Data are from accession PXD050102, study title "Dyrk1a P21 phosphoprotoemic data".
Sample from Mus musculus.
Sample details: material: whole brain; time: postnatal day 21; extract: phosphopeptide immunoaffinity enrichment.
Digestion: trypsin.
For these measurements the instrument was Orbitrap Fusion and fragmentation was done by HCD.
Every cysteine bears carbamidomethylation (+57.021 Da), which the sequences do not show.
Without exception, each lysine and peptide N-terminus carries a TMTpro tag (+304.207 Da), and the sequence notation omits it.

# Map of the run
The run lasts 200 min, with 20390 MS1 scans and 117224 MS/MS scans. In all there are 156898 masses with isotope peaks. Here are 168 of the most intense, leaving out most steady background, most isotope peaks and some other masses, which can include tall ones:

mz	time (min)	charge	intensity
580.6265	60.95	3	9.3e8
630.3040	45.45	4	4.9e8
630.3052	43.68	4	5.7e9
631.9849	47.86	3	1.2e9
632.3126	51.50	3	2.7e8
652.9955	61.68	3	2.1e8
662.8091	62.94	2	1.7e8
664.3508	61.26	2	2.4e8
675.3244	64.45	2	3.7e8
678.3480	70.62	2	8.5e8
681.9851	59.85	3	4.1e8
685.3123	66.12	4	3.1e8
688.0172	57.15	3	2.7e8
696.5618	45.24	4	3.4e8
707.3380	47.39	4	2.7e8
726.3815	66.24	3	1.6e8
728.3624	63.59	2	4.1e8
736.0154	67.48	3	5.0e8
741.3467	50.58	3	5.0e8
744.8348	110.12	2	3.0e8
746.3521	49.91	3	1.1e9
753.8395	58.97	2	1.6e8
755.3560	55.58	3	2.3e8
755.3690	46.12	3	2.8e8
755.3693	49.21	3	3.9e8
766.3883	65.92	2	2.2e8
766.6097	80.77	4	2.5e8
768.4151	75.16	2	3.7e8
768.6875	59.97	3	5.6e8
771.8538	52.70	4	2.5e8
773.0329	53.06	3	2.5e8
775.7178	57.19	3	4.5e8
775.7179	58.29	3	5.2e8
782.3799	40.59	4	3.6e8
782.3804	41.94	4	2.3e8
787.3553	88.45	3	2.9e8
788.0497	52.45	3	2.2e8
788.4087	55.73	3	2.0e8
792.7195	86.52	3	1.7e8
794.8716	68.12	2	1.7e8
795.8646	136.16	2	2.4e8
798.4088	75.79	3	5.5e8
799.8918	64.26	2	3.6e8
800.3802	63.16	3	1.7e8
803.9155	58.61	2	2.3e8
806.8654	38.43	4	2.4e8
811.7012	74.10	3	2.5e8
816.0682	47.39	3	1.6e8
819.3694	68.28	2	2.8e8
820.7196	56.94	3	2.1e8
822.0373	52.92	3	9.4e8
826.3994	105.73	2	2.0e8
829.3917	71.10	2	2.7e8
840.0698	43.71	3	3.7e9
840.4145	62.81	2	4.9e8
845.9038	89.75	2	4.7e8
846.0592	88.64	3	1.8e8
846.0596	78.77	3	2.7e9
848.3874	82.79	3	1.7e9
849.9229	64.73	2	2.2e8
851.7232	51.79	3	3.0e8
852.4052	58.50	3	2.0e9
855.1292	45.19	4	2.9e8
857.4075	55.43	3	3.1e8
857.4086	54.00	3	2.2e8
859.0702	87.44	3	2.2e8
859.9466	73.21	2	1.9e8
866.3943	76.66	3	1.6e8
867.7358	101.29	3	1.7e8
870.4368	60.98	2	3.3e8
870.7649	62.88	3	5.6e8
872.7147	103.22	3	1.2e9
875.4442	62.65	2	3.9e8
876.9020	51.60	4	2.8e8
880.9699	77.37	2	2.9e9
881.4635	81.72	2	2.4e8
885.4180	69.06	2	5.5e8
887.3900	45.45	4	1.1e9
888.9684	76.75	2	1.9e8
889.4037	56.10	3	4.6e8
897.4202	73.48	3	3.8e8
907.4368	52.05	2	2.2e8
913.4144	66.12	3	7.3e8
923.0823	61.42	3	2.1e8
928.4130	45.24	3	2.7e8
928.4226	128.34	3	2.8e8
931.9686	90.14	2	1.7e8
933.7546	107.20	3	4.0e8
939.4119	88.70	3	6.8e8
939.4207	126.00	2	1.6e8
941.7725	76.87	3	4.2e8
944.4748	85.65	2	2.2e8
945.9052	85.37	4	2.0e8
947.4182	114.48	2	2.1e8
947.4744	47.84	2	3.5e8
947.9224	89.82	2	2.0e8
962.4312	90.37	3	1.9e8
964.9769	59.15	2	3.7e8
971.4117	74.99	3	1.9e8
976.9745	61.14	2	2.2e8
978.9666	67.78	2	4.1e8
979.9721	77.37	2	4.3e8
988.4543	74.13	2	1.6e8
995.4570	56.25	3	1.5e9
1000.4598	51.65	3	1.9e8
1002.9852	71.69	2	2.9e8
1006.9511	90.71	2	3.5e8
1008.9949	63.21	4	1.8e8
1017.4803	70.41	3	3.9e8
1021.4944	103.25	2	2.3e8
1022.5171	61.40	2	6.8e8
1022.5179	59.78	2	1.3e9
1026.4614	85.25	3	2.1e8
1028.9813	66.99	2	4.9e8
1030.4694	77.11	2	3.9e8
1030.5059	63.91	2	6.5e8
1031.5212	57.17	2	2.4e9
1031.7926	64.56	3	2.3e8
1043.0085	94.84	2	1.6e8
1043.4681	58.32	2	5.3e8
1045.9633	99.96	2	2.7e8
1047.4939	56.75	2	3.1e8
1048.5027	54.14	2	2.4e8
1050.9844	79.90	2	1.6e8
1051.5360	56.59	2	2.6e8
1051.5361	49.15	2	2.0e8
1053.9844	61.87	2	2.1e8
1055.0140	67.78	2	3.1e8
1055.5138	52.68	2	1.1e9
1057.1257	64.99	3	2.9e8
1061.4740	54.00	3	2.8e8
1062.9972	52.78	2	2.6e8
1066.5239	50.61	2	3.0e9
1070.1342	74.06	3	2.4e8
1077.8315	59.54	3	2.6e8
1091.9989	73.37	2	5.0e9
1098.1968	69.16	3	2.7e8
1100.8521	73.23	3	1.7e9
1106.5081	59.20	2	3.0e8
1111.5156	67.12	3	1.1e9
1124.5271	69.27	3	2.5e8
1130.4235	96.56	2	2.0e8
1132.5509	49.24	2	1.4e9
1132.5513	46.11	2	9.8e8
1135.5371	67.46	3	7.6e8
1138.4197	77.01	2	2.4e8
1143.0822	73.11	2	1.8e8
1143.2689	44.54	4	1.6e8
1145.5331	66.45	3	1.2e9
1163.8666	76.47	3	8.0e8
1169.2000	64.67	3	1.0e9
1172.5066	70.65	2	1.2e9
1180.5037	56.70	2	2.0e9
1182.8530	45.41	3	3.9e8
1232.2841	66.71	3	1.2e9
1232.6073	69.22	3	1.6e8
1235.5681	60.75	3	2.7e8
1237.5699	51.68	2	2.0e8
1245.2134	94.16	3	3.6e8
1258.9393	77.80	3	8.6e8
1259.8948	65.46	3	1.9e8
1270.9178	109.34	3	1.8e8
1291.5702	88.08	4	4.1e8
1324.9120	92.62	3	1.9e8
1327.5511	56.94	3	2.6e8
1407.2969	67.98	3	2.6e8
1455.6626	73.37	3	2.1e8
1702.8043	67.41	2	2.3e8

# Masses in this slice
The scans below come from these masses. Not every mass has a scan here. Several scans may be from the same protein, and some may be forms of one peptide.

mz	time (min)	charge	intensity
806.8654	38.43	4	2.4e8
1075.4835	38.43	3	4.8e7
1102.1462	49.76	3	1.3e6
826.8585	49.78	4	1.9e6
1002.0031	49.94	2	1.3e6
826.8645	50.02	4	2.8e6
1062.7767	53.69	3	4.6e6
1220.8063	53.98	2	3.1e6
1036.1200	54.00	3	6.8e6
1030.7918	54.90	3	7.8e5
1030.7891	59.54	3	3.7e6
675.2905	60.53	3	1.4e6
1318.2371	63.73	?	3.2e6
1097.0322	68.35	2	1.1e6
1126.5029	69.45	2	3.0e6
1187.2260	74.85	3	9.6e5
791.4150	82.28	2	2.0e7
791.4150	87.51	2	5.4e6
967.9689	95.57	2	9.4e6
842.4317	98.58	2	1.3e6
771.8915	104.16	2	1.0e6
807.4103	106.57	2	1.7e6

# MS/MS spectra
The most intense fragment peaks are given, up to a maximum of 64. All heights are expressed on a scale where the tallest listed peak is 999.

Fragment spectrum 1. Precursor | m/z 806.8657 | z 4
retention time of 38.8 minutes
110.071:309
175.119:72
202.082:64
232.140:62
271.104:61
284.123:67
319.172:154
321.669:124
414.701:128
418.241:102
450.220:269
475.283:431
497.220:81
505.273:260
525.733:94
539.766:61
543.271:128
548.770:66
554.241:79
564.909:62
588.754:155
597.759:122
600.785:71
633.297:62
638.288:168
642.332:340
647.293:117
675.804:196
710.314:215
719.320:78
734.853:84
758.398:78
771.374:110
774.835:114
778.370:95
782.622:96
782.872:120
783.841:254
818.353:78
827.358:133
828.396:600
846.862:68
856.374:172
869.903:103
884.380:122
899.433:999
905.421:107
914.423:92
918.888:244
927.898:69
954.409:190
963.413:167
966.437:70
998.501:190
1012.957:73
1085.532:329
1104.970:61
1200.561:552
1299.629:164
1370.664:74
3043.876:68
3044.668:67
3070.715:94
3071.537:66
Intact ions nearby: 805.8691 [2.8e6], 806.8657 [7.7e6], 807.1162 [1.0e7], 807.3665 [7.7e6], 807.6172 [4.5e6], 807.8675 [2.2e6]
Fragment ions:
y1: 175.119
y2: 232.140
y3: 319.172
y4: 418.241
y5: 505.273
y6: 642.332
y6 2+: 321.669
y7: 771.374
y8: 828.396
y8 2+: 414.701
y9: 899.433
y9 2+: 450.220
y10: 998.501
y11: 1085.532
y11 2+: 543.271
y12: 1200.561
y12 2+: 600.785
y13: 1299.629
y14: 1370.664
y21 2+: 966.437
b5: 856.374
b6 2+: 497.220
b7 2+: 525.733
b8 2+: 554.241
b9 2+: 597.759
b10 2+: 647.293
b11 2+: 675.804
b12 2+: 719.320
b13 2+: 783.841
b14 2+: 827.358
b16 2+: 884.380
b17 2+: 927.898
b18 2+: 963.413
b2-H3PO4: 475.283
b5-H3PO4: 758.398
b9-H3PO4 2+: 548.770
b9-H2O 2+: 588.754
b10-H2O 2+: 638.288
b12-H2O 2+: 710.314
b13-H3PO4 2+: 734.853
b13-H2O 2+: 774.835
b14-H3PO4 2+: 778.370
b14-H2O 2+: 818.353
b15-H2O 2+: 846.862
b17-H2O 2+: 918.888
b18-H3PO4 2+: 914.423
b18-H2O 2+: 954.409
b21-H2O 2+: 1104.970
internal GGS: 202.082
internal PAD: 284.123
imm(H): 110.071
Top hit: TS[Phospho]PADHGGSVGSESGGSAVDSVAGEHSVSGR
Est. probability: 55%
Other candidates: T[Phospho]SPADHGGSVGSESGGSAVDSVAGEHSVSGR (45%)
Source protein: E3 ubiquitin-protein ligase UBR4 (Ubr4, A2AN08)

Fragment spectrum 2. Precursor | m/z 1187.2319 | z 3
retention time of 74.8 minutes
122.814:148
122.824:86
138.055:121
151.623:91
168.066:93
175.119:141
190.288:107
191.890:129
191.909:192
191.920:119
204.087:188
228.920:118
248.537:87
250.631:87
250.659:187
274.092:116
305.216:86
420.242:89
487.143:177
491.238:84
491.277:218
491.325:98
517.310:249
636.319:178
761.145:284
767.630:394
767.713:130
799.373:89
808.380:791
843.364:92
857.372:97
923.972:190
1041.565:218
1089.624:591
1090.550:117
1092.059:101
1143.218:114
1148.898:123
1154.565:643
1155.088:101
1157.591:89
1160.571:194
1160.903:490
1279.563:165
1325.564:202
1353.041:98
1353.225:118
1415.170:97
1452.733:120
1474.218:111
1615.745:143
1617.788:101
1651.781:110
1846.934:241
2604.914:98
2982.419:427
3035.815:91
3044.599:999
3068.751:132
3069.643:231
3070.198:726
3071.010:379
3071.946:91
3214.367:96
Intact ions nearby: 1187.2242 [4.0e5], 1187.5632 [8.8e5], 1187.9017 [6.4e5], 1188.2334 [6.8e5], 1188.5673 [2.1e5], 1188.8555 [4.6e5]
Fragment ions:
y1: 175.119
y4: 517.310
y9: 1041.565
y17: 1846.934
y17 2+: 923.972
b1: 420.242
b3: 636.319
b10: 1279.563
b13 2+: 857.372
y20-H3PO4 2+: 1092.059
b13-H3PO4: 1615.745
b13-H3PO4 2+: 808.380
precursor-H3PO4 3+: 1154.565
whole tag: 305.216
Top hit: DTDAGEGAEEPRT[Phospho]PPEAPQGEPQALDTLQR
Est. probability: 90%
Source protein: Nuclear factor NF-kappa-B p100 subunit (Nfkb2, Q9WTK5)

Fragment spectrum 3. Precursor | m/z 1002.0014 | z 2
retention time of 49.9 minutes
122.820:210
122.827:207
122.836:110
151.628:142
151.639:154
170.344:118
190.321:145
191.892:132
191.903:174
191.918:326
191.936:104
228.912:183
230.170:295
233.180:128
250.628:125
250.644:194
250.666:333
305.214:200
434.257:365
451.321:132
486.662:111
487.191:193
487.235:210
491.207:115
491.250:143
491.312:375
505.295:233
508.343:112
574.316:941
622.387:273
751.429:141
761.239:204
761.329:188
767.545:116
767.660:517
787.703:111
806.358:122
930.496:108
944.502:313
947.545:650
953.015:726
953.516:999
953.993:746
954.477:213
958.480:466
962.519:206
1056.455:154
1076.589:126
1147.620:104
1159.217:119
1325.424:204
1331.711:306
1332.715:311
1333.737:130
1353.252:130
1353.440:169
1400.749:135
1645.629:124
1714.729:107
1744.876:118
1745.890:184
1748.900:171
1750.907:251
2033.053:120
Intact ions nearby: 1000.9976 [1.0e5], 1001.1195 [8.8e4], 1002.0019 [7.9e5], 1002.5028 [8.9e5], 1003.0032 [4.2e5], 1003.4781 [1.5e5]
Fragment ions:
y1: 451.321
y2: 508.343
y3: 622.387
y4: 751.429
y6: 947.545
y7: 1076.589
y8: 1147.620
y8 2+: 574.316
y10: 1331.711
b1: 434.257
b2: 505.295
b7: 1056.455
y2-NH3: 491.312
y11-H3PO4: 1400.749
b7-H3PO4: 958.480
precursor-H3PO4 2+: 953.015
whole tag: 305.214
precursor-H3PO4 2+ M+1: 953.516
y10 M+1: 1332.715
Top hit: EAS[Phospho]PSAEPVENGK
Est. probability: 98%
Source protein: Teashirt homolog 3 (Tshz3, Q8CGV9)

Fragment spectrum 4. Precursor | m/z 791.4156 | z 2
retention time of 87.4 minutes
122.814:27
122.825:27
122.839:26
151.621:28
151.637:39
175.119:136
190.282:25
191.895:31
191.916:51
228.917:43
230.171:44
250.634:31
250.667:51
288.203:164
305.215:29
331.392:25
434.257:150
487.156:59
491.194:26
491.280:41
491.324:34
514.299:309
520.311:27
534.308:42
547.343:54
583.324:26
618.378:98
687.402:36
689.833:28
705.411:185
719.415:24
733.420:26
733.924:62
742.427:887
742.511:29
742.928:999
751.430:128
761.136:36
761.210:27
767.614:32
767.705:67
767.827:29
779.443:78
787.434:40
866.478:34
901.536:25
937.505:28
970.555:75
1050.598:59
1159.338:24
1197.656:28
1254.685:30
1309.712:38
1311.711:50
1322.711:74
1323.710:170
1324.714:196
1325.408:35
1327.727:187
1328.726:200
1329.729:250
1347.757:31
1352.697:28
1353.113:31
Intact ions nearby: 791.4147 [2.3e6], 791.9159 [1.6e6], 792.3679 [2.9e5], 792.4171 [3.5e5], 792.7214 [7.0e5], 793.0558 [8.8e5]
Fragment ions:
y1: 175.119
y2: 288.203
y4: 514.299
b1: 434.257
b2: 547.343
b3: 618.378
b4: 705.411
b6: 901.536
y5-H3PO4: 583.324
y7-H3PO4: 779.443
y8-H3PO4: 866.478
y9-H3PO4: 937.505
y10-H3PO4: 1050.598
b4-H2O: 687.402
b7-H3PO4: 970.555
precursor-H3PO4 2+: 742.427
whole tag: 305.215
precursor-H3PO4 2+ M+1: 742.928
Top hit: ELASPVS[Phospho]PELR
Est. probability: 99%
Source protein: E3 ubiquitin-protein ligase UBR4 (Ubr4, A2AN08)

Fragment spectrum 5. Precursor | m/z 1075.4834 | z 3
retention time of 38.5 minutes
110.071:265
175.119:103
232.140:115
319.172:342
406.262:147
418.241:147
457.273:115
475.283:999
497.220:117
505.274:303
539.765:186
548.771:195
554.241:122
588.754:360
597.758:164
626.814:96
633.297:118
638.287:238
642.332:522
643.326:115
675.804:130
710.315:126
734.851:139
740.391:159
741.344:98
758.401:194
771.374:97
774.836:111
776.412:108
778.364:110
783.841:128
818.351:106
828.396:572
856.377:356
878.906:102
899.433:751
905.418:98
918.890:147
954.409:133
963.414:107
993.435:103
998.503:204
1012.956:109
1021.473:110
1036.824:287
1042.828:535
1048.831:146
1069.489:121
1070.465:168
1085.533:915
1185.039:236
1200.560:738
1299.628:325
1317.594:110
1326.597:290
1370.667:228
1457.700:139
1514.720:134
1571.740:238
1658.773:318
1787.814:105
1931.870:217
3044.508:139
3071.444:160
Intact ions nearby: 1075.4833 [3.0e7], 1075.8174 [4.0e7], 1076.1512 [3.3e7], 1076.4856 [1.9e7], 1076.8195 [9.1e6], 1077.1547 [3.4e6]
Fragment ions:
y1: 175.119
y2: 232.140
y3: 319.172
y4: 418.241
y5: 505.274
y6: 642.332
y7: 771.374
y8: 828.396
y9: 899.433
y10: 998.503
y11: 1085.533
y12: 1200.560
y13: 1299.628
y14: 1370.667
y15: 1457.700
y16: 1514.720
y17: 1571.740
y18: 1658.773
y19: 1787.814
y21: 1931.870
y26 2+: 1185.039
y29 2+: 1326.597
b1: 406.262
b4: 741.344
b5: 856.377
b6: 993.435
b6 2+: 497.220
b8 2+: 554.241
b9 2+: 597.758
b11 2+: 675.804
b13 2+: 783.841
b18 2+: 963.414
b19 2+: 1012.956
b20 2+: 1070.465
y29-H2O 2+: 1317.594
b2-H3PO4: 475.283
b5-H3PO4: 758.401
b9-H3PO4 2+: 548.771
b9-H2O 2+: 588.754
b10-H2O 2+: 638.287
b11-H3PO4 2+: 626.814
b12-H2O 2+: 710.315
b13-H3PO4 2+: 734.851
b13-H2O 2+: 774.836
b14-H3PO4 2+: 778.364
b14-H2O 2+: 818.351
b17-H3PO4 2+: 878.906
b17-H2O 2+: 918.890
b18-H2O 2+: 954.409
b20-H3PO4 2+: 1021.473
precursor-H3PO4 3+: 1042.828
precursor-H2O 3+: 1069.489
imm(H): 110.071
Top hit: TS[Phospho]PADHGGSVGSESGGSAVDSVAGEHSVSGR
Est. probability: 98%
Source protein: E3 ubiquitin-protein ligase UBR4 (Ubr4, A2AN08)

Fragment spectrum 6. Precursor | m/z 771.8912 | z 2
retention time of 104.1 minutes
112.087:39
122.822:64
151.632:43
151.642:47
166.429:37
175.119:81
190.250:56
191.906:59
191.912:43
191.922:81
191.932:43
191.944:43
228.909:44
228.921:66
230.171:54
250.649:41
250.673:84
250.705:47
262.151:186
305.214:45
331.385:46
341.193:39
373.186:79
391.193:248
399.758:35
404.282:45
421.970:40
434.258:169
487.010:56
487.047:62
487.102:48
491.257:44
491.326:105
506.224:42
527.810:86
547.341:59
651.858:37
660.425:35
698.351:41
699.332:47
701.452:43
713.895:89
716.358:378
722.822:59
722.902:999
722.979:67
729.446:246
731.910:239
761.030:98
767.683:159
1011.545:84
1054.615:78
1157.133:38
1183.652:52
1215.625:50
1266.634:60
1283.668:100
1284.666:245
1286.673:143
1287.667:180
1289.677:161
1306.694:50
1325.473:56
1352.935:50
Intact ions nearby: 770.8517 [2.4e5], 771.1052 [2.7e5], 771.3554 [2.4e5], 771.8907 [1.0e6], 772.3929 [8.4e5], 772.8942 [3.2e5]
Fragment ions:
y1: 175.119
y2: 262.151
y3: 391.193
y4: 506.224
y6: 716.358
b1: 434.258
b2: 547.341
b3: 660.425
y3-H2O: 373.186
y6-H2O: 698.351
y6-NH3: 699.332
y9-H3PO4: 1011.545
b4-H3PO4: 729.446
b7-H3PO4: 1054.615
b8-H3PO4: 1183.652
precursor-H3PO4 2+: 722.902
imm(R-NH3): 112.087
whole tag: 305.214
Top hit: ELLS[Phospho]PLDESR
Est. probability: 99%
Source protein: Proline rich 36 (Prr36, E9PV26)

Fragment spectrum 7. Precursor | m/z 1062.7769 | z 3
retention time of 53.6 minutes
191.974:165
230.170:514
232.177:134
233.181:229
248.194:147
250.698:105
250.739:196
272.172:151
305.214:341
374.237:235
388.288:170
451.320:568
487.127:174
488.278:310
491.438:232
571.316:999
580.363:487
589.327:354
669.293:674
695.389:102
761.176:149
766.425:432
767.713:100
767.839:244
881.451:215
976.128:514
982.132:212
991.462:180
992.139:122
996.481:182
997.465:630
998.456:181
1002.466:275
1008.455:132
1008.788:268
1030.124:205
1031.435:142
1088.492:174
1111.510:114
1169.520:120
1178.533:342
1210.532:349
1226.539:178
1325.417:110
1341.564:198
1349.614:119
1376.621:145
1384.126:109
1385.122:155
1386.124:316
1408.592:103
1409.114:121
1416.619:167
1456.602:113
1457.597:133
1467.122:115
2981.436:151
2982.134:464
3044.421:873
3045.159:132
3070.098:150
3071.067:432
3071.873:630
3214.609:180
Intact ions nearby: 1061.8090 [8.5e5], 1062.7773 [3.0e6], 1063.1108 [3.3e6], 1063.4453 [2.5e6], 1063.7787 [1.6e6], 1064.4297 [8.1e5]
Fragment ions:
y1: 451.320
y2: 580.363
y3: 695.389
y4: 766.425
y5: 881.451
y6: 996.481
y7: 1111.510
y8: 1226.539
y9: 1341.564
y10: 1456.602
y12 2+: 1002.466
y14 2+: 1088.492
y16 2+: 1210.532
y16-CH4SO 2+: 1178.533
b2-H3PO4: 488.278
b3-H3PO4: 669.293
precursor-H3PO4 3+: 1030.124
whole tag: 305.214
y10 M+1: 1457.597
Top hit: S[Phospho]NT[Phospho]PM[Oxidation]GDKDDDDDDDADEK
Est. probability: 99%
Source protein: E3 ubiquitin-protein ligase UBR4 (Ubr4, A2AN08)

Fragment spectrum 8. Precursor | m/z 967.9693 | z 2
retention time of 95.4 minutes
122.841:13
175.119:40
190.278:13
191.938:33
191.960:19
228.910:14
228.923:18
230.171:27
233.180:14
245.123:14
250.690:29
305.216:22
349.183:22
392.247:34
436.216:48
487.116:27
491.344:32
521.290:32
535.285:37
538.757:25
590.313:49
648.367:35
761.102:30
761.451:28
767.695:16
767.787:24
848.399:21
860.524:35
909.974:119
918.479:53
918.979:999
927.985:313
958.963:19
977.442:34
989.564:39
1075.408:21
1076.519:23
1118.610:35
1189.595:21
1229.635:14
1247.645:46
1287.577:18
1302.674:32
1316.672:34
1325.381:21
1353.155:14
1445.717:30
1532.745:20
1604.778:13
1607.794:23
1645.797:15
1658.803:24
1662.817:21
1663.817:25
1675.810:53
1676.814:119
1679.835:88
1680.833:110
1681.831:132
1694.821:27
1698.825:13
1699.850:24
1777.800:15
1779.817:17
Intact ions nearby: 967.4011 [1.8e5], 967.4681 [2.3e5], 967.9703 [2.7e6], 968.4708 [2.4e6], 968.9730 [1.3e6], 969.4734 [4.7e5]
Fragment ions:
y1: 175.119
y3: 349.183
y4: 436.216
y5: 535.285
y6: 648.367
y7: 761.451
y8: 860.524
y9: 989.564
y10: 1118.610
y11: 1247.645
b1: 392.247
b2: 521.290
b6: 1075.408
b8: 1287.577
y2-NH3: 245.123
y11-H2O: 1229.635
y12-H3PO4: 1316.672
y13-H3PO4: 1445.717
b3-H3PO4: 590.313
b5-H3PO4: 848.399
b6-H3PO4: 977.442
b7-H3PO4: 1076.519
b8-H3PO4: 1189.595
b9-H3PO4: 1302.674
b13-H3PO4: 1662.817
precursor-H3PO4 2+: 918.979
precursor-H2O 2+: 958.963
whole tag: 305.216
b13-H3PO4 M+1: 1663.817
Top hit: SES[Phospho]EEEVLLVSSSR
Est. probability: 99%
Source protein: Diphosphoinositol polyphosphate phosphohydrolase 1 (Nudt3, Q9JI46)

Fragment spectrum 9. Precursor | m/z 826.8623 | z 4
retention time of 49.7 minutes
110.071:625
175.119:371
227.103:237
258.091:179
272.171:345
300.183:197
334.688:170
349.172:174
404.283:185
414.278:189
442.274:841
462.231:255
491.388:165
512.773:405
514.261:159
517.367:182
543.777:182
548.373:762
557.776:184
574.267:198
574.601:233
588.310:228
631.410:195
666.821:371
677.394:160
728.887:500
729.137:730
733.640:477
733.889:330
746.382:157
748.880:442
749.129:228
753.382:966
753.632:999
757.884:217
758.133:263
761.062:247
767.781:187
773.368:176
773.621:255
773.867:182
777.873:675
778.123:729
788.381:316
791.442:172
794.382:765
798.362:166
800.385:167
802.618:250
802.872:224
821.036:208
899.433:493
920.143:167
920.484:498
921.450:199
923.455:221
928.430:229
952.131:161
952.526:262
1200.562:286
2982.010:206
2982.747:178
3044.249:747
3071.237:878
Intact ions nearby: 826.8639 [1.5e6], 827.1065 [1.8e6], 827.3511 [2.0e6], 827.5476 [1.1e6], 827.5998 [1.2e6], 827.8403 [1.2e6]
Fragment ions:
y1: 175.119
y9: 899.433
y12: 1200.562
b8 2+: 514.261
b9 2+: 557.776
imm(H): 110.071
Top hit: TSPADHGGSVGS[Phospho]ES[Phospho]GGSAVDSVAGEHSVSGR
Est. probability: 15%
Other candidates: TSPADHGGSVGS[Phospho]ESGGS[Phospho]AVDSVAGEHSVSGR (10%); TSPADHGGSVGSES[Phospho]GGS[Phospho]AVDSVAGEHSVSGR (10%); T[Phospho]S[Phospho]PADHGGSVGSESGGSAVDSVAGEHSVSGR (5%); none of these (60%)
Source protein: E3 ubiquitin-protein ligase UBR4 (Ubr4, A2AN08), if the peptide is right

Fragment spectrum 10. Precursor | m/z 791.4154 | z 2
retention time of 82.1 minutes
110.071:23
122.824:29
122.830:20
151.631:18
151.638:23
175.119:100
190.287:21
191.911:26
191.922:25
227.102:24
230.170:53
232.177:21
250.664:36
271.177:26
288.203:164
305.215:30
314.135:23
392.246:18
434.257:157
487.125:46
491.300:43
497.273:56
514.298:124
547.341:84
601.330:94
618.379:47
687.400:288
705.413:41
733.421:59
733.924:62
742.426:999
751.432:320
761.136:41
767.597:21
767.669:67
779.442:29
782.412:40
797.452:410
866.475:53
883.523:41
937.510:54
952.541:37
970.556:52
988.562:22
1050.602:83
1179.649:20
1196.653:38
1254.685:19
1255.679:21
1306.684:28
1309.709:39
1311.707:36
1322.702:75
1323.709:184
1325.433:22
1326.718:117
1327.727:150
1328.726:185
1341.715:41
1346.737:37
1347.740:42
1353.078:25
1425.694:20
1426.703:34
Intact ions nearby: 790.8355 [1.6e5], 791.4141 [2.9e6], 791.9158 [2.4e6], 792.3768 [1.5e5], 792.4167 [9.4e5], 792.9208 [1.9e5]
The same precursor as scan 4, but 5 min earlier. A modification may sit on another residue here, which would move the fragments between the two sites. Recurring here: that scan's b1, b2, b3, y1, y2 and y4.
Fragment ions:
y1: 175.119
y2: 288.203
y4: 514.298
y5: 601.330
y7: 797.452
b1: 434.257
b2: 547.341
b3: 618.379
y2-NH3: 271.177
y4-NH3: 497.273
y7-H2O: 779.442
y8-H3PO4: 866.475
y9-H3PO4: 937.510
y10-H3PO4: 1050.602
b4-H3PO4: 687.400
b6-H3PO4: 883.523
b7-H3PO4: 970.556
b9-H3PO4: 1196.653
precursor-H3PO4 2+: 742.426
precursor-H2O 2+: 782.412
internal PE: 227.102
internal SPE: 314.135
whole tag: 305.215
Top hit: ELAS[Phospho]PVSPELR
Est. probability: 99%
Source protein: E3 ubiquitin-protein ligase UBR4 (Ubr4, A2AN08)

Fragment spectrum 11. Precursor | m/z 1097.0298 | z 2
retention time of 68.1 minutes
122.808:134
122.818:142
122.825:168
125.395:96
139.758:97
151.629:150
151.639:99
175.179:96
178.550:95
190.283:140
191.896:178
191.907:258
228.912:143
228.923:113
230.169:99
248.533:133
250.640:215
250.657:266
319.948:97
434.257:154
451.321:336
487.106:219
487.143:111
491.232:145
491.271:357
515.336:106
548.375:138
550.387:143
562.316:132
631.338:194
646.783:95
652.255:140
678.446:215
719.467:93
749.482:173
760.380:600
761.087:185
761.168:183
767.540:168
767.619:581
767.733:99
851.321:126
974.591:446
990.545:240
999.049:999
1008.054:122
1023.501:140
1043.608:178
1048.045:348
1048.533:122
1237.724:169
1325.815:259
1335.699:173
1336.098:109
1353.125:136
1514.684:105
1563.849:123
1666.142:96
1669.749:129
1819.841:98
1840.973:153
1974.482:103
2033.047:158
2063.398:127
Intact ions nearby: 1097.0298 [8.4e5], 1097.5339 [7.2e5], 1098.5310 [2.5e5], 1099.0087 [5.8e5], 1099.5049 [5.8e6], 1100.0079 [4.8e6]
Fragment ions:
y1: 451.321
y2: 550.387
y3: 678.446
y4: 749.482
y6: 974.591
y9: 1335.699
b1: 434.257
b3: 562.316
y7-H3PO4: 1043.608
y9-H3PO4: 1237.724
b4-H3PO4: 631.338
b5-H3PO4: 760.380
precursor-H3PO4 2+: 1048.045
Top hit: EAGS[Phospho]EPPS[Phospho]PQAQVK
Est. probability: 99%
Source protein: Receptor-type tyrosine-protein kinase FLT3 (Flt3, Q00342)

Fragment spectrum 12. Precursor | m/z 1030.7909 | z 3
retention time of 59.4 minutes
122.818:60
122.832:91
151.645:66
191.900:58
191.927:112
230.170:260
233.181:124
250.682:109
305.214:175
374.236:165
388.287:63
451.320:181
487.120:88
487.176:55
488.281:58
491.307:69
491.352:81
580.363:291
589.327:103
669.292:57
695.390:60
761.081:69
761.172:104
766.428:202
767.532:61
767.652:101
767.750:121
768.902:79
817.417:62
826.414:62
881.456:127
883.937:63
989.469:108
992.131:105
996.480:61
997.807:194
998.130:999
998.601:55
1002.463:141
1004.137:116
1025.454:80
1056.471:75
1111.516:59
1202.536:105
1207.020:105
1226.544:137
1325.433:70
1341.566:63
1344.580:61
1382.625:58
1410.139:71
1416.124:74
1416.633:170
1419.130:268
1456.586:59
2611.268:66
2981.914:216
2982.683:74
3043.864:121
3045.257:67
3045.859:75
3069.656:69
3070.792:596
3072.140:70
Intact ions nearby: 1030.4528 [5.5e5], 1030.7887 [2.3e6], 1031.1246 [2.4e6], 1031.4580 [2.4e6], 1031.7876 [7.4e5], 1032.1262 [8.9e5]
Relative to scan 7, the neutral mass is about 95.96 Da lighter. The peaks in common include that scan's y4, y5, y6, y7, y8, y9, y10 and y12 2+.
Fragment ions:
y1: 451.320
y2: 580.363
y3: 695.390
y4: 766.428
y5: 881.456
y6: 996.480
y7: 1111.516
y8: 1226.544
y9: 1341.566
y10: 1456.586
y12 2+: 1002.463
y16 2+: 1202.536
b2-H3PO4: 488.281
b3-H3PO4: 589.327
b3-H2O: 669.292
b5-H3PO4: 817.417
b7-H3PO4: 989.469
b9-H3PO4 2+: 768.902
b10-H3PO4 2+: 826.414
b11-H3PO4 2+: 883.937
b14-H3PO4 2+: 1056.471
b17-H3PO4 2+: 1207.020
precursor-H3PO4 3+: 998.130
whole tag: 305.214
Top hit: S[Phospho]NTPMGDKDDDDDDDADEK
Est. probability: 98%
Source protein: E3 ubiquitin-protein ligase UBR4 (Ubr4, A2AN08)

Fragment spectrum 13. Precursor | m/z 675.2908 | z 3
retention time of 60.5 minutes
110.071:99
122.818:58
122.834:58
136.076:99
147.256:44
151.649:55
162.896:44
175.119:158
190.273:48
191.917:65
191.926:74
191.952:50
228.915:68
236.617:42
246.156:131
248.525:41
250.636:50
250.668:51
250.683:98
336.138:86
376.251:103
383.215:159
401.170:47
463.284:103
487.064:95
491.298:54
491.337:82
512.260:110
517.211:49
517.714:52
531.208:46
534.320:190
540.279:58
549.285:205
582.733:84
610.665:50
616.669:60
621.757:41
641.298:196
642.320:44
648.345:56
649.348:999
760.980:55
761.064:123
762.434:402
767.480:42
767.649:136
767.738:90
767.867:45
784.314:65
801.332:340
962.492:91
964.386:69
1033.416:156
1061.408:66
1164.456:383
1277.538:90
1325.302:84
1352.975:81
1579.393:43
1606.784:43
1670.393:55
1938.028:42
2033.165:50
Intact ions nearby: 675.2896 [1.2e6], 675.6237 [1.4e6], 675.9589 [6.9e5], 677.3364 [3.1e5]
Fragment ions:
y1: 175.119
y2: 246.156
y3: 383.215
y4: 512.260
y5: 641.298
y6: 801.332
y6 2+: 401.170
y7: 964.386
b1: 376.251
b2: 463.284
b3: 534.320
b4: 649.348
b5: 762.434
y6-NH3: 784.314
y8-H3PO4: 1033.416
y8-H3PO4 2+: 517.211
y9-H3PO4: 1164.456
y9-H3PO4 2+: 582.733
y10-H3PO4: 1277.538
b7-H3PO4: 962.492
imm(H): 110.071
imm(Y): 136.076
y8-H3PO4 2+ M+1: 517.714
Top hit: ASADLMS[Phospho]YCEEHAR
Est. probability: 99%
Source protein: Guanine nucleotide-binding protein G(I)/G(S)/G(O) subunit gamma-12 (Gng12, Q9DAS9)

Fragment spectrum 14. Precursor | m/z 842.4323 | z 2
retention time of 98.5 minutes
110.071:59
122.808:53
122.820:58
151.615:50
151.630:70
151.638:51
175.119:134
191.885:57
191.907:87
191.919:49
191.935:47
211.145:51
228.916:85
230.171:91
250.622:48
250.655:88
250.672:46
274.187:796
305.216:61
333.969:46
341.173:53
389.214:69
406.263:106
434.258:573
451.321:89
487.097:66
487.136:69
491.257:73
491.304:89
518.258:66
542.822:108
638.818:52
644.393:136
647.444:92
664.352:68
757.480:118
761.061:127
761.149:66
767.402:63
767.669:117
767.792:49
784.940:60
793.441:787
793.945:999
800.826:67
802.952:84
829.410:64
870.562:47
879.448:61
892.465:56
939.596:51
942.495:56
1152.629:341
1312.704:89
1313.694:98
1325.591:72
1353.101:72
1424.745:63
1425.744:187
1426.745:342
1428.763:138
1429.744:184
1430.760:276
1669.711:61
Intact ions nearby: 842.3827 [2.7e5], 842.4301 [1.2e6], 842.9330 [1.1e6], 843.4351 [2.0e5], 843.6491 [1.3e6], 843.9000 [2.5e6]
Fragment ions:
y1: 175.119
y2: 274.187
y3: 389.214
y4: 518.258
b1: 434.258
b3: 644.393
b4: 757.480
b5: 870.562
y7-H3PO4: 829.410
y8-H3PO4: 942.495
y10-H3PO4: 1152.629
b9-H3PO4: 1312.704
a1: 406.263
precursor-H3PO4 2+: 793.441
internal PL: 211.145
whole tag: 305.216
precursor-H3PO4 2+ M+1: 793.945
Top hit: EPLIIS[Phospho]EEDVR
Est. probability: 99%
Source protein: Cadherin 18 (Cdh18, E9Q9Q6)

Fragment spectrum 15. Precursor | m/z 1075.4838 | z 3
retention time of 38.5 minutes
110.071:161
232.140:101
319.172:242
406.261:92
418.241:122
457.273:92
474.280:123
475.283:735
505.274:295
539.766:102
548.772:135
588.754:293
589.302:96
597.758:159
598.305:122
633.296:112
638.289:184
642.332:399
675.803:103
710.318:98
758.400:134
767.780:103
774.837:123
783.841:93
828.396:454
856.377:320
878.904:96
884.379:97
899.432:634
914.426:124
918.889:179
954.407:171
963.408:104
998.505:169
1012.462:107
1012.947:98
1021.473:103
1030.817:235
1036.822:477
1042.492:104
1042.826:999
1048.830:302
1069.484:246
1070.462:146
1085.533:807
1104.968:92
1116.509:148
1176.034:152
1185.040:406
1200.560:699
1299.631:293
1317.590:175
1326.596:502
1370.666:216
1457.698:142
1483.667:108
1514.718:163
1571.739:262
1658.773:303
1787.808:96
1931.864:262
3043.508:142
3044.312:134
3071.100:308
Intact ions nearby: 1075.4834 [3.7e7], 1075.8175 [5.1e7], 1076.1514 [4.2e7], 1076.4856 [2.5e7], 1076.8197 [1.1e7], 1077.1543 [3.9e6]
The same precursor as scan 5 and at about the same time. The peaks in common include scan 5's y15, y16, y17, y18, y19, y21, y26 2+ and y29 2+.
Fragment ions:
y2: 232.140
y3: 319.172
y4: 418.241
y5: 505.274
y6: 642.332
y8: 828.396
y9: 899.432
y10: 998.505
y11: 1085.533
y12: 1200.560
y13: 1299.631
y14: 1370.666
y15: 1457.698
y16: 1514.718
y17: 1571.739
y18: 1658.773
y19: 1787.808
y21: 1931.864
y25 2+: 1116.509
y26 2+: 1185.040
y29 2+: 1326.596
b1: 406.261
b5: 856.377
b9 2+: 597.758
b11 2+: 675.803
b13 2+: 783.841
b16 2+: 884.379
b18 2+: 963.408
b19 2+: 1012.947
b20 2+: 1070.462
y26-H2O 2+: 1176.034
y29-H2O 2+: 1317.590
b2-H3PO4: 475.283
b5-H3PO4: 758.400
b9-H3PO4 2+: 548.772
b9-H2O 2+: 588.754
b10-H3PO4 2+: 598.305
b10-H2O 2+: 638.289
b12-H2O 2+: 710.318
b13-H2O 2+: 774.837
b17-H3PO4 2+: 878.904
b17-H2O 2+: 918.889
b18-H3PO4 2+: 914.426
b18-H2O 2+: 954.407
b20-H3PO4 2+: 1021.473
b21-H2O 2+: 1104.968
precursor-H3PO4 3+: 1042.826
precursor-H2O 3+: 1069.484
imm(H): 110.071
Top hit: TS[Phospho]PADHGGSVGSESGGSAVDSVAGEHSVSGR
Est. probability: 98%
Source protein: E3 ubiquitin-protein ligase UBR4 (Ubr4, A2AN08)

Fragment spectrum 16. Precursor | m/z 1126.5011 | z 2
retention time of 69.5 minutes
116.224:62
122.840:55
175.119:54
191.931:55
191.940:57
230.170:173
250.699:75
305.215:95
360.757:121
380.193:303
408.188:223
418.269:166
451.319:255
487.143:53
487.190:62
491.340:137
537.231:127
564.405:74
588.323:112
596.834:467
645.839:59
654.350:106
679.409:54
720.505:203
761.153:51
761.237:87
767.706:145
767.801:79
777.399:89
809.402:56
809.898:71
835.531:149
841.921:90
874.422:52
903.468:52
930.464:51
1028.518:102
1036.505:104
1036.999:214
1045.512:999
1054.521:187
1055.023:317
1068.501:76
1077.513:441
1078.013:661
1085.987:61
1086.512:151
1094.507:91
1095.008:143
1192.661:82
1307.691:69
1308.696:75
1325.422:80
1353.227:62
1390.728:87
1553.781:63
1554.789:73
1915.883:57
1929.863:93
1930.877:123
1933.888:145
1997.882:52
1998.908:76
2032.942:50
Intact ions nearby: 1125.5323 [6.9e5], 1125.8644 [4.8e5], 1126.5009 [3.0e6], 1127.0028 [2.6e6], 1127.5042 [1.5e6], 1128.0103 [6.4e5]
Fragment ions: none
Top hit: none found

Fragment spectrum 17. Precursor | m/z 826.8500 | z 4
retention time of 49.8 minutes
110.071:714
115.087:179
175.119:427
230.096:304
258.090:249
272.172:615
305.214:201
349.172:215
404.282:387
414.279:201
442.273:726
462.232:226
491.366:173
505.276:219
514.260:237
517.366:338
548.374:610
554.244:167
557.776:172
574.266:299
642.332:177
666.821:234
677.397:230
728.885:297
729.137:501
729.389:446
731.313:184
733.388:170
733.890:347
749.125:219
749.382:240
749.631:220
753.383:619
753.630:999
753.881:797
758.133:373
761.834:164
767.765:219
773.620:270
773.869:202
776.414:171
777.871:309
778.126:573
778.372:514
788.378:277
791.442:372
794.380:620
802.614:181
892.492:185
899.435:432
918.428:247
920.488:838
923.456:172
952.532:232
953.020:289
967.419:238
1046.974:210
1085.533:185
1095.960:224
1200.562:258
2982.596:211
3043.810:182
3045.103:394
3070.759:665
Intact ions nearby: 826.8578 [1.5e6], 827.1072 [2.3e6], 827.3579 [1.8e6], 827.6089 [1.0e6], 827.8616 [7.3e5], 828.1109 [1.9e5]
Fragment ions:
y1: 175.119
y5: 505.276
y6: 642.332
y9: 899.435
y11: 1085.533
y12: 1200.562
b5: 776.414
b8 2+: 514.260
b9 2+: 557.776
b14-H3PO4 2+: 778.372
imm(H): 110.071
whole tag: 305.214
Top hit: TSPADHGGSVGSES[Phospho]GGS[Phospho]AVDSVAGEHSVSGR
Est. probability: 50%
Other candidates: TSPADHGGSVGS[Phospho]ESGGS[Phospho]AVDSVAGEHSVSGR (25%); TSPADHGGSVGS[Phospho]ES[Phospho]GGSAVDSVAGEHSVSGR (10%); none of these (15%)
Source protein: E3 ubiquitin-protein ligase UBR4 (Ubr4, A2AN08)

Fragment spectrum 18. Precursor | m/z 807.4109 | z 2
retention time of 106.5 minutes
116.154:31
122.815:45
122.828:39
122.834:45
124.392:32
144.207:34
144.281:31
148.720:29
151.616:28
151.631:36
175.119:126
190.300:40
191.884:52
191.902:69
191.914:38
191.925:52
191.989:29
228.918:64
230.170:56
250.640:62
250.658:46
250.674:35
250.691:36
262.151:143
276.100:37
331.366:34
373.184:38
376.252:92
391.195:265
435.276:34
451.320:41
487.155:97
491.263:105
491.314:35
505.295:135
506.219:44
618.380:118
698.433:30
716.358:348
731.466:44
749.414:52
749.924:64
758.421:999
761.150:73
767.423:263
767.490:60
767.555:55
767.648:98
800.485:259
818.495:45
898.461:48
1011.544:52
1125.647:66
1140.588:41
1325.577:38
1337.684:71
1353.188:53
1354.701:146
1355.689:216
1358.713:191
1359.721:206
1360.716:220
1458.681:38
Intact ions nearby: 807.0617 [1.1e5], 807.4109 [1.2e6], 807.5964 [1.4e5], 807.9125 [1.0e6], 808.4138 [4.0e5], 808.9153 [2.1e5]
Compared with scan 6, this peptide measures about 71.04 Da heavier. Shared peaks include that scan's y1, y2, y3, y4 and y6. Moved by the same mass: scan 6's b1 to 505.295 (b2 here), b2 to 618.380 (b3 here), b3 to 731.466 (b4 here).
Fragment ions:
y1: 175.119
y2: 262.151
y3: 391.195
y4: 506.219
y6: 716.358
b1: 376.252
b2: 505.295
b3: 618.380
b4: 731.466
b5: 898.461
y3-H2O: 373.184
y9-H3PO4: 1011.544
y10-H3PO4: 1140.588
b5-H3PO4: 800.485
b8-H3PO4: 1125.647
precursor-H3PO4 2+: 758.421
Top hit: AELLS[Phospho]PLDESR
Est. probability: 99%
Source protein: Proline rich 36 (Prr36, E9PV26)

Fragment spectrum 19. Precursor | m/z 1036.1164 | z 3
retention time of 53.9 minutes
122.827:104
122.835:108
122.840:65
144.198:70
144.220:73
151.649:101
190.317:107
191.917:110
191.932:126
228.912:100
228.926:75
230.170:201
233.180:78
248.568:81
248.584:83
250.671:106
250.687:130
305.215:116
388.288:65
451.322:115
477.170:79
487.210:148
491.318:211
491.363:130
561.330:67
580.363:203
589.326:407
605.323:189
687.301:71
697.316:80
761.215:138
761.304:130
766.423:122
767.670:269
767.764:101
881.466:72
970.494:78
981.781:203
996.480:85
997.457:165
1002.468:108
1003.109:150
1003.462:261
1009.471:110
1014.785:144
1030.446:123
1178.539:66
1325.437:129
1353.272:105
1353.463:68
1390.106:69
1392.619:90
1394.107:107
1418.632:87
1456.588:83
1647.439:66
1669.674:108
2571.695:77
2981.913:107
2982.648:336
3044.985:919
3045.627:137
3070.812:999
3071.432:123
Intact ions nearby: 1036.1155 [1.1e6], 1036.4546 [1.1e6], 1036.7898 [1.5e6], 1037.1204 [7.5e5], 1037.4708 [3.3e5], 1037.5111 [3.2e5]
Against scan 7, the neutral mass is about 79.98 Da lighter. The peaks in common include that scan's y1, y2, y4, y5, y6, y10 and y12 2+.
Fragment ions:
y1: 451.322
y2: 580.363
y4: 766.423
y5: 881.466
y6: 996.480
y10: 1456.588
y12 2+: 1002.468
b3: 687.301
b3-H3PO4: 589.326
precursor-H3PO4 3+: 1003.462
precursor-CH4SO 3+: 1014.785
precursor-NH3 3+: 1030.446
whole tag: 305.215
Top hit: SNT[Phospho]PM[Oxidation]GDKDDDDDDDADEK
Est. probability: 70%
Other candidates: S[Phospho]NTPM[Oxidation]GDKDDDDDDDADEK (15%)
Source protein: E3 ubiquitin-protein ligase UBR4 (Ubr4, A2AN08)

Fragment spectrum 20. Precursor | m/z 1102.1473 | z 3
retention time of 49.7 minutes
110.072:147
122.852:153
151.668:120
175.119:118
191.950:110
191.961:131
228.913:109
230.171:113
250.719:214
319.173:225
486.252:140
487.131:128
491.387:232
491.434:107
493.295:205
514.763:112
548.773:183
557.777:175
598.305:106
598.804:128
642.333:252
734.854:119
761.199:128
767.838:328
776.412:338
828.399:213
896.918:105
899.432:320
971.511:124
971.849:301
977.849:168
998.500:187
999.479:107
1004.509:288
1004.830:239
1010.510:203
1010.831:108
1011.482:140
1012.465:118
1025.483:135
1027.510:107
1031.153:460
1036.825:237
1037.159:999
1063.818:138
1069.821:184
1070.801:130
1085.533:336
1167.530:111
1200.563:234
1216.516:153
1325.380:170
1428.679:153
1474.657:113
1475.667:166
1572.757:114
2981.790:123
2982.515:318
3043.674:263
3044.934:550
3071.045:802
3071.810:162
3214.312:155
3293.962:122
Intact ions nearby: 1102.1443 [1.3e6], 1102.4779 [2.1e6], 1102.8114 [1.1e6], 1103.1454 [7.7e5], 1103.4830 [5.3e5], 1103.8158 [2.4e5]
Fragment ions:
y1: 175.119
y3: 319.173
y6: 642.333
y8: 828.399
y9: 899.432
y10: 998.500
y11: 1085.533
y12: 1200.563
b2: 493.295
b5: 776.412
b8: 1027.510
b9-H3PO4 2+: 548.773
b10-H3PO4 2+: 598.305
b13-H3PO4 2+: 734.854
imm(H): 110.072
b10-H3PO4 2+ M+1: 598.804
Top hit: TSPADHGGS[Phospho]VGSESGGS[Phospho]AVDSVAGEHSVSGR
Est. probability: 50%
Other candidates: TSPADHGGS[Phospho]VGSES[Phospho]GGSAVDSVAGEHSVSGR (35%); none of these (15%)
Source protein: E3 ubiquitin-protein ligase UBR4 (Ubr4, A2AN08), if the peptide is right

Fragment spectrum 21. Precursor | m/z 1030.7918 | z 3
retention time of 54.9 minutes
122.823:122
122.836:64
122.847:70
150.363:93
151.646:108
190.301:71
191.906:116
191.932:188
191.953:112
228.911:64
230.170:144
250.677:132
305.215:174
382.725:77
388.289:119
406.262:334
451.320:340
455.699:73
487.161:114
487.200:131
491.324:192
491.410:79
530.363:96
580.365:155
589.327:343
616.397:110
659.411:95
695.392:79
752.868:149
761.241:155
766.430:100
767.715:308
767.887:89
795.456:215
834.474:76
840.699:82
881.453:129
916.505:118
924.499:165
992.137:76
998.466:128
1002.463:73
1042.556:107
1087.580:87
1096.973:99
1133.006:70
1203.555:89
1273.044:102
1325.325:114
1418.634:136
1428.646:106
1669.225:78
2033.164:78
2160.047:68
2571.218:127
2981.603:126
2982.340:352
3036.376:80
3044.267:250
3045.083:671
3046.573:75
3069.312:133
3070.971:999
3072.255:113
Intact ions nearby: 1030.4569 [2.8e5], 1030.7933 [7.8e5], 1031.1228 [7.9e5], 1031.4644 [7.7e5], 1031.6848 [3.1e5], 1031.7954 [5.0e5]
The same precursor as scan 12, but 5 min earlier. A modification may sit on another residue here, which would move the fragments between the two sites. The peaks in common include that scan's y1, y2, y3, y4, y5 and y12 2+.
Fragment ions:
y1: 451.320
y2: 580.365
y3: 695.392
y4: 766.430
y5: 881.453
y12 2+: 1002.463
b3-H3PO4: 589.327
whole tag: 305.215
Top hit: SNT[Phospho]PMGDKDDDDDDDADEK
Est. probability: 80%
Other candidates: S[Phospho]NTPMGDKDDDDDDDADEK (10%)
Source protein: E3 ubiquitin-protein ligase UBR4 (Ubr4, A2AN08)

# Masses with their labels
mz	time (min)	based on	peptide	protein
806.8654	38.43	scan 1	TS[Phospho]PADHGGSVGSESGGSAVDSVAGEHSVSGR (site uncertain)	Ubr4
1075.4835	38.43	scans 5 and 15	TS[Phospho]PADHGGSVGSESGGSAVDSVAGEHSVSGR	Ubr4
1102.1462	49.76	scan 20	TSPADHGGS[Phospho]VGSESGGS[Phospho]AVDSVAGEHSVSGR (only a guess)	Ubr4, if the peptide is right
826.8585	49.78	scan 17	TSPADHGGSVGSES[Phospho]GGS[Phospho]AVDSVAGEHSVSGR (site uncertain)	Ubr4
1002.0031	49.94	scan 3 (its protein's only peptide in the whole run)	EAS[Phospho]PSAEPVENGK	Tshz3 (rests on one peptide)
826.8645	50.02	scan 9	TSPADHGGSVGS[Phospho]ES[Phospho]GGSAVDSVAGEHSVSGR (only a guess)	Ubr4, if the peptide is right
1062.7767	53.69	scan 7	S[Phospho]NT[Phospho]PM[Oxidation]GDKDDDDDDDADEK	Ubr4
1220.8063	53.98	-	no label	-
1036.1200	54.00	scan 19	SNT[Phospho]PM[Oxidation]GDKDDDDDDDADEK (site uncertain)	Ubr4
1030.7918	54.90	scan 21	SNT[Phospho]PMGDKDDDDDDDADEK (site uncertain)	Ubr4
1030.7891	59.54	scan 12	S[Phospho]NTPMGDKDDDDDDDADEK	Ubr4
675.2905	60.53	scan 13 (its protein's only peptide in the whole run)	ASADLMS[Phospho]YCEEHAR	Gng12 (rests on one peptide)
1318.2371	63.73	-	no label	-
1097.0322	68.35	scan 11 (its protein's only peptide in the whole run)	EAGS[Phospho]EPPS[Phospho]PQAQVK	Flt3 (rests on one peptide)
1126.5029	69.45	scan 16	no label	-
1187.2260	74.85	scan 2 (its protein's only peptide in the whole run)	DTDAGEGAEEPRT[Phospho]PPEAPQGEPQALDTLQR	Nfkb2 (rests on one peptide)
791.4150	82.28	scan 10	ELAS[Phospho]PVSPELR	Ubr4
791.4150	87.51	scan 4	ELASPVS[Phospho]PELR	Ubr4
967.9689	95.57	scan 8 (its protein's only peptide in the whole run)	SES[Phospho]EEEVLLVSSSR	Nudt3 (rests on one peptide)
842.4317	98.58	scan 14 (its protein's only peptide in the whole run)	EPLIIS[Phospho]EEDVR	Cdh18 (rests on one peptide)
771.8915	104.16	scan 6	ELLS[Phospho]PLDESR	Prr36
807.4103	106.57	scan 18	AELLS[Phospho]PLDESR	Prr36

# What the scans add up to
- Scans 1, 4, 5, 7, 10, 12, 15, 17, 19 and 21: 3 peptides of E3 ubiquitin-protein ligase UBR4 (Ubr4, A2AN08). These scans cover residues 175-185, 2719-2737 and 2881-2911 of its 5180 residues. Scans 9 and 20 may belong here too.
- Scans 6 and 18: 2 peptides of Proline rich 36 (Prr36, E9PV26). These scans cover residues 1058-1068 of its 1098 residues.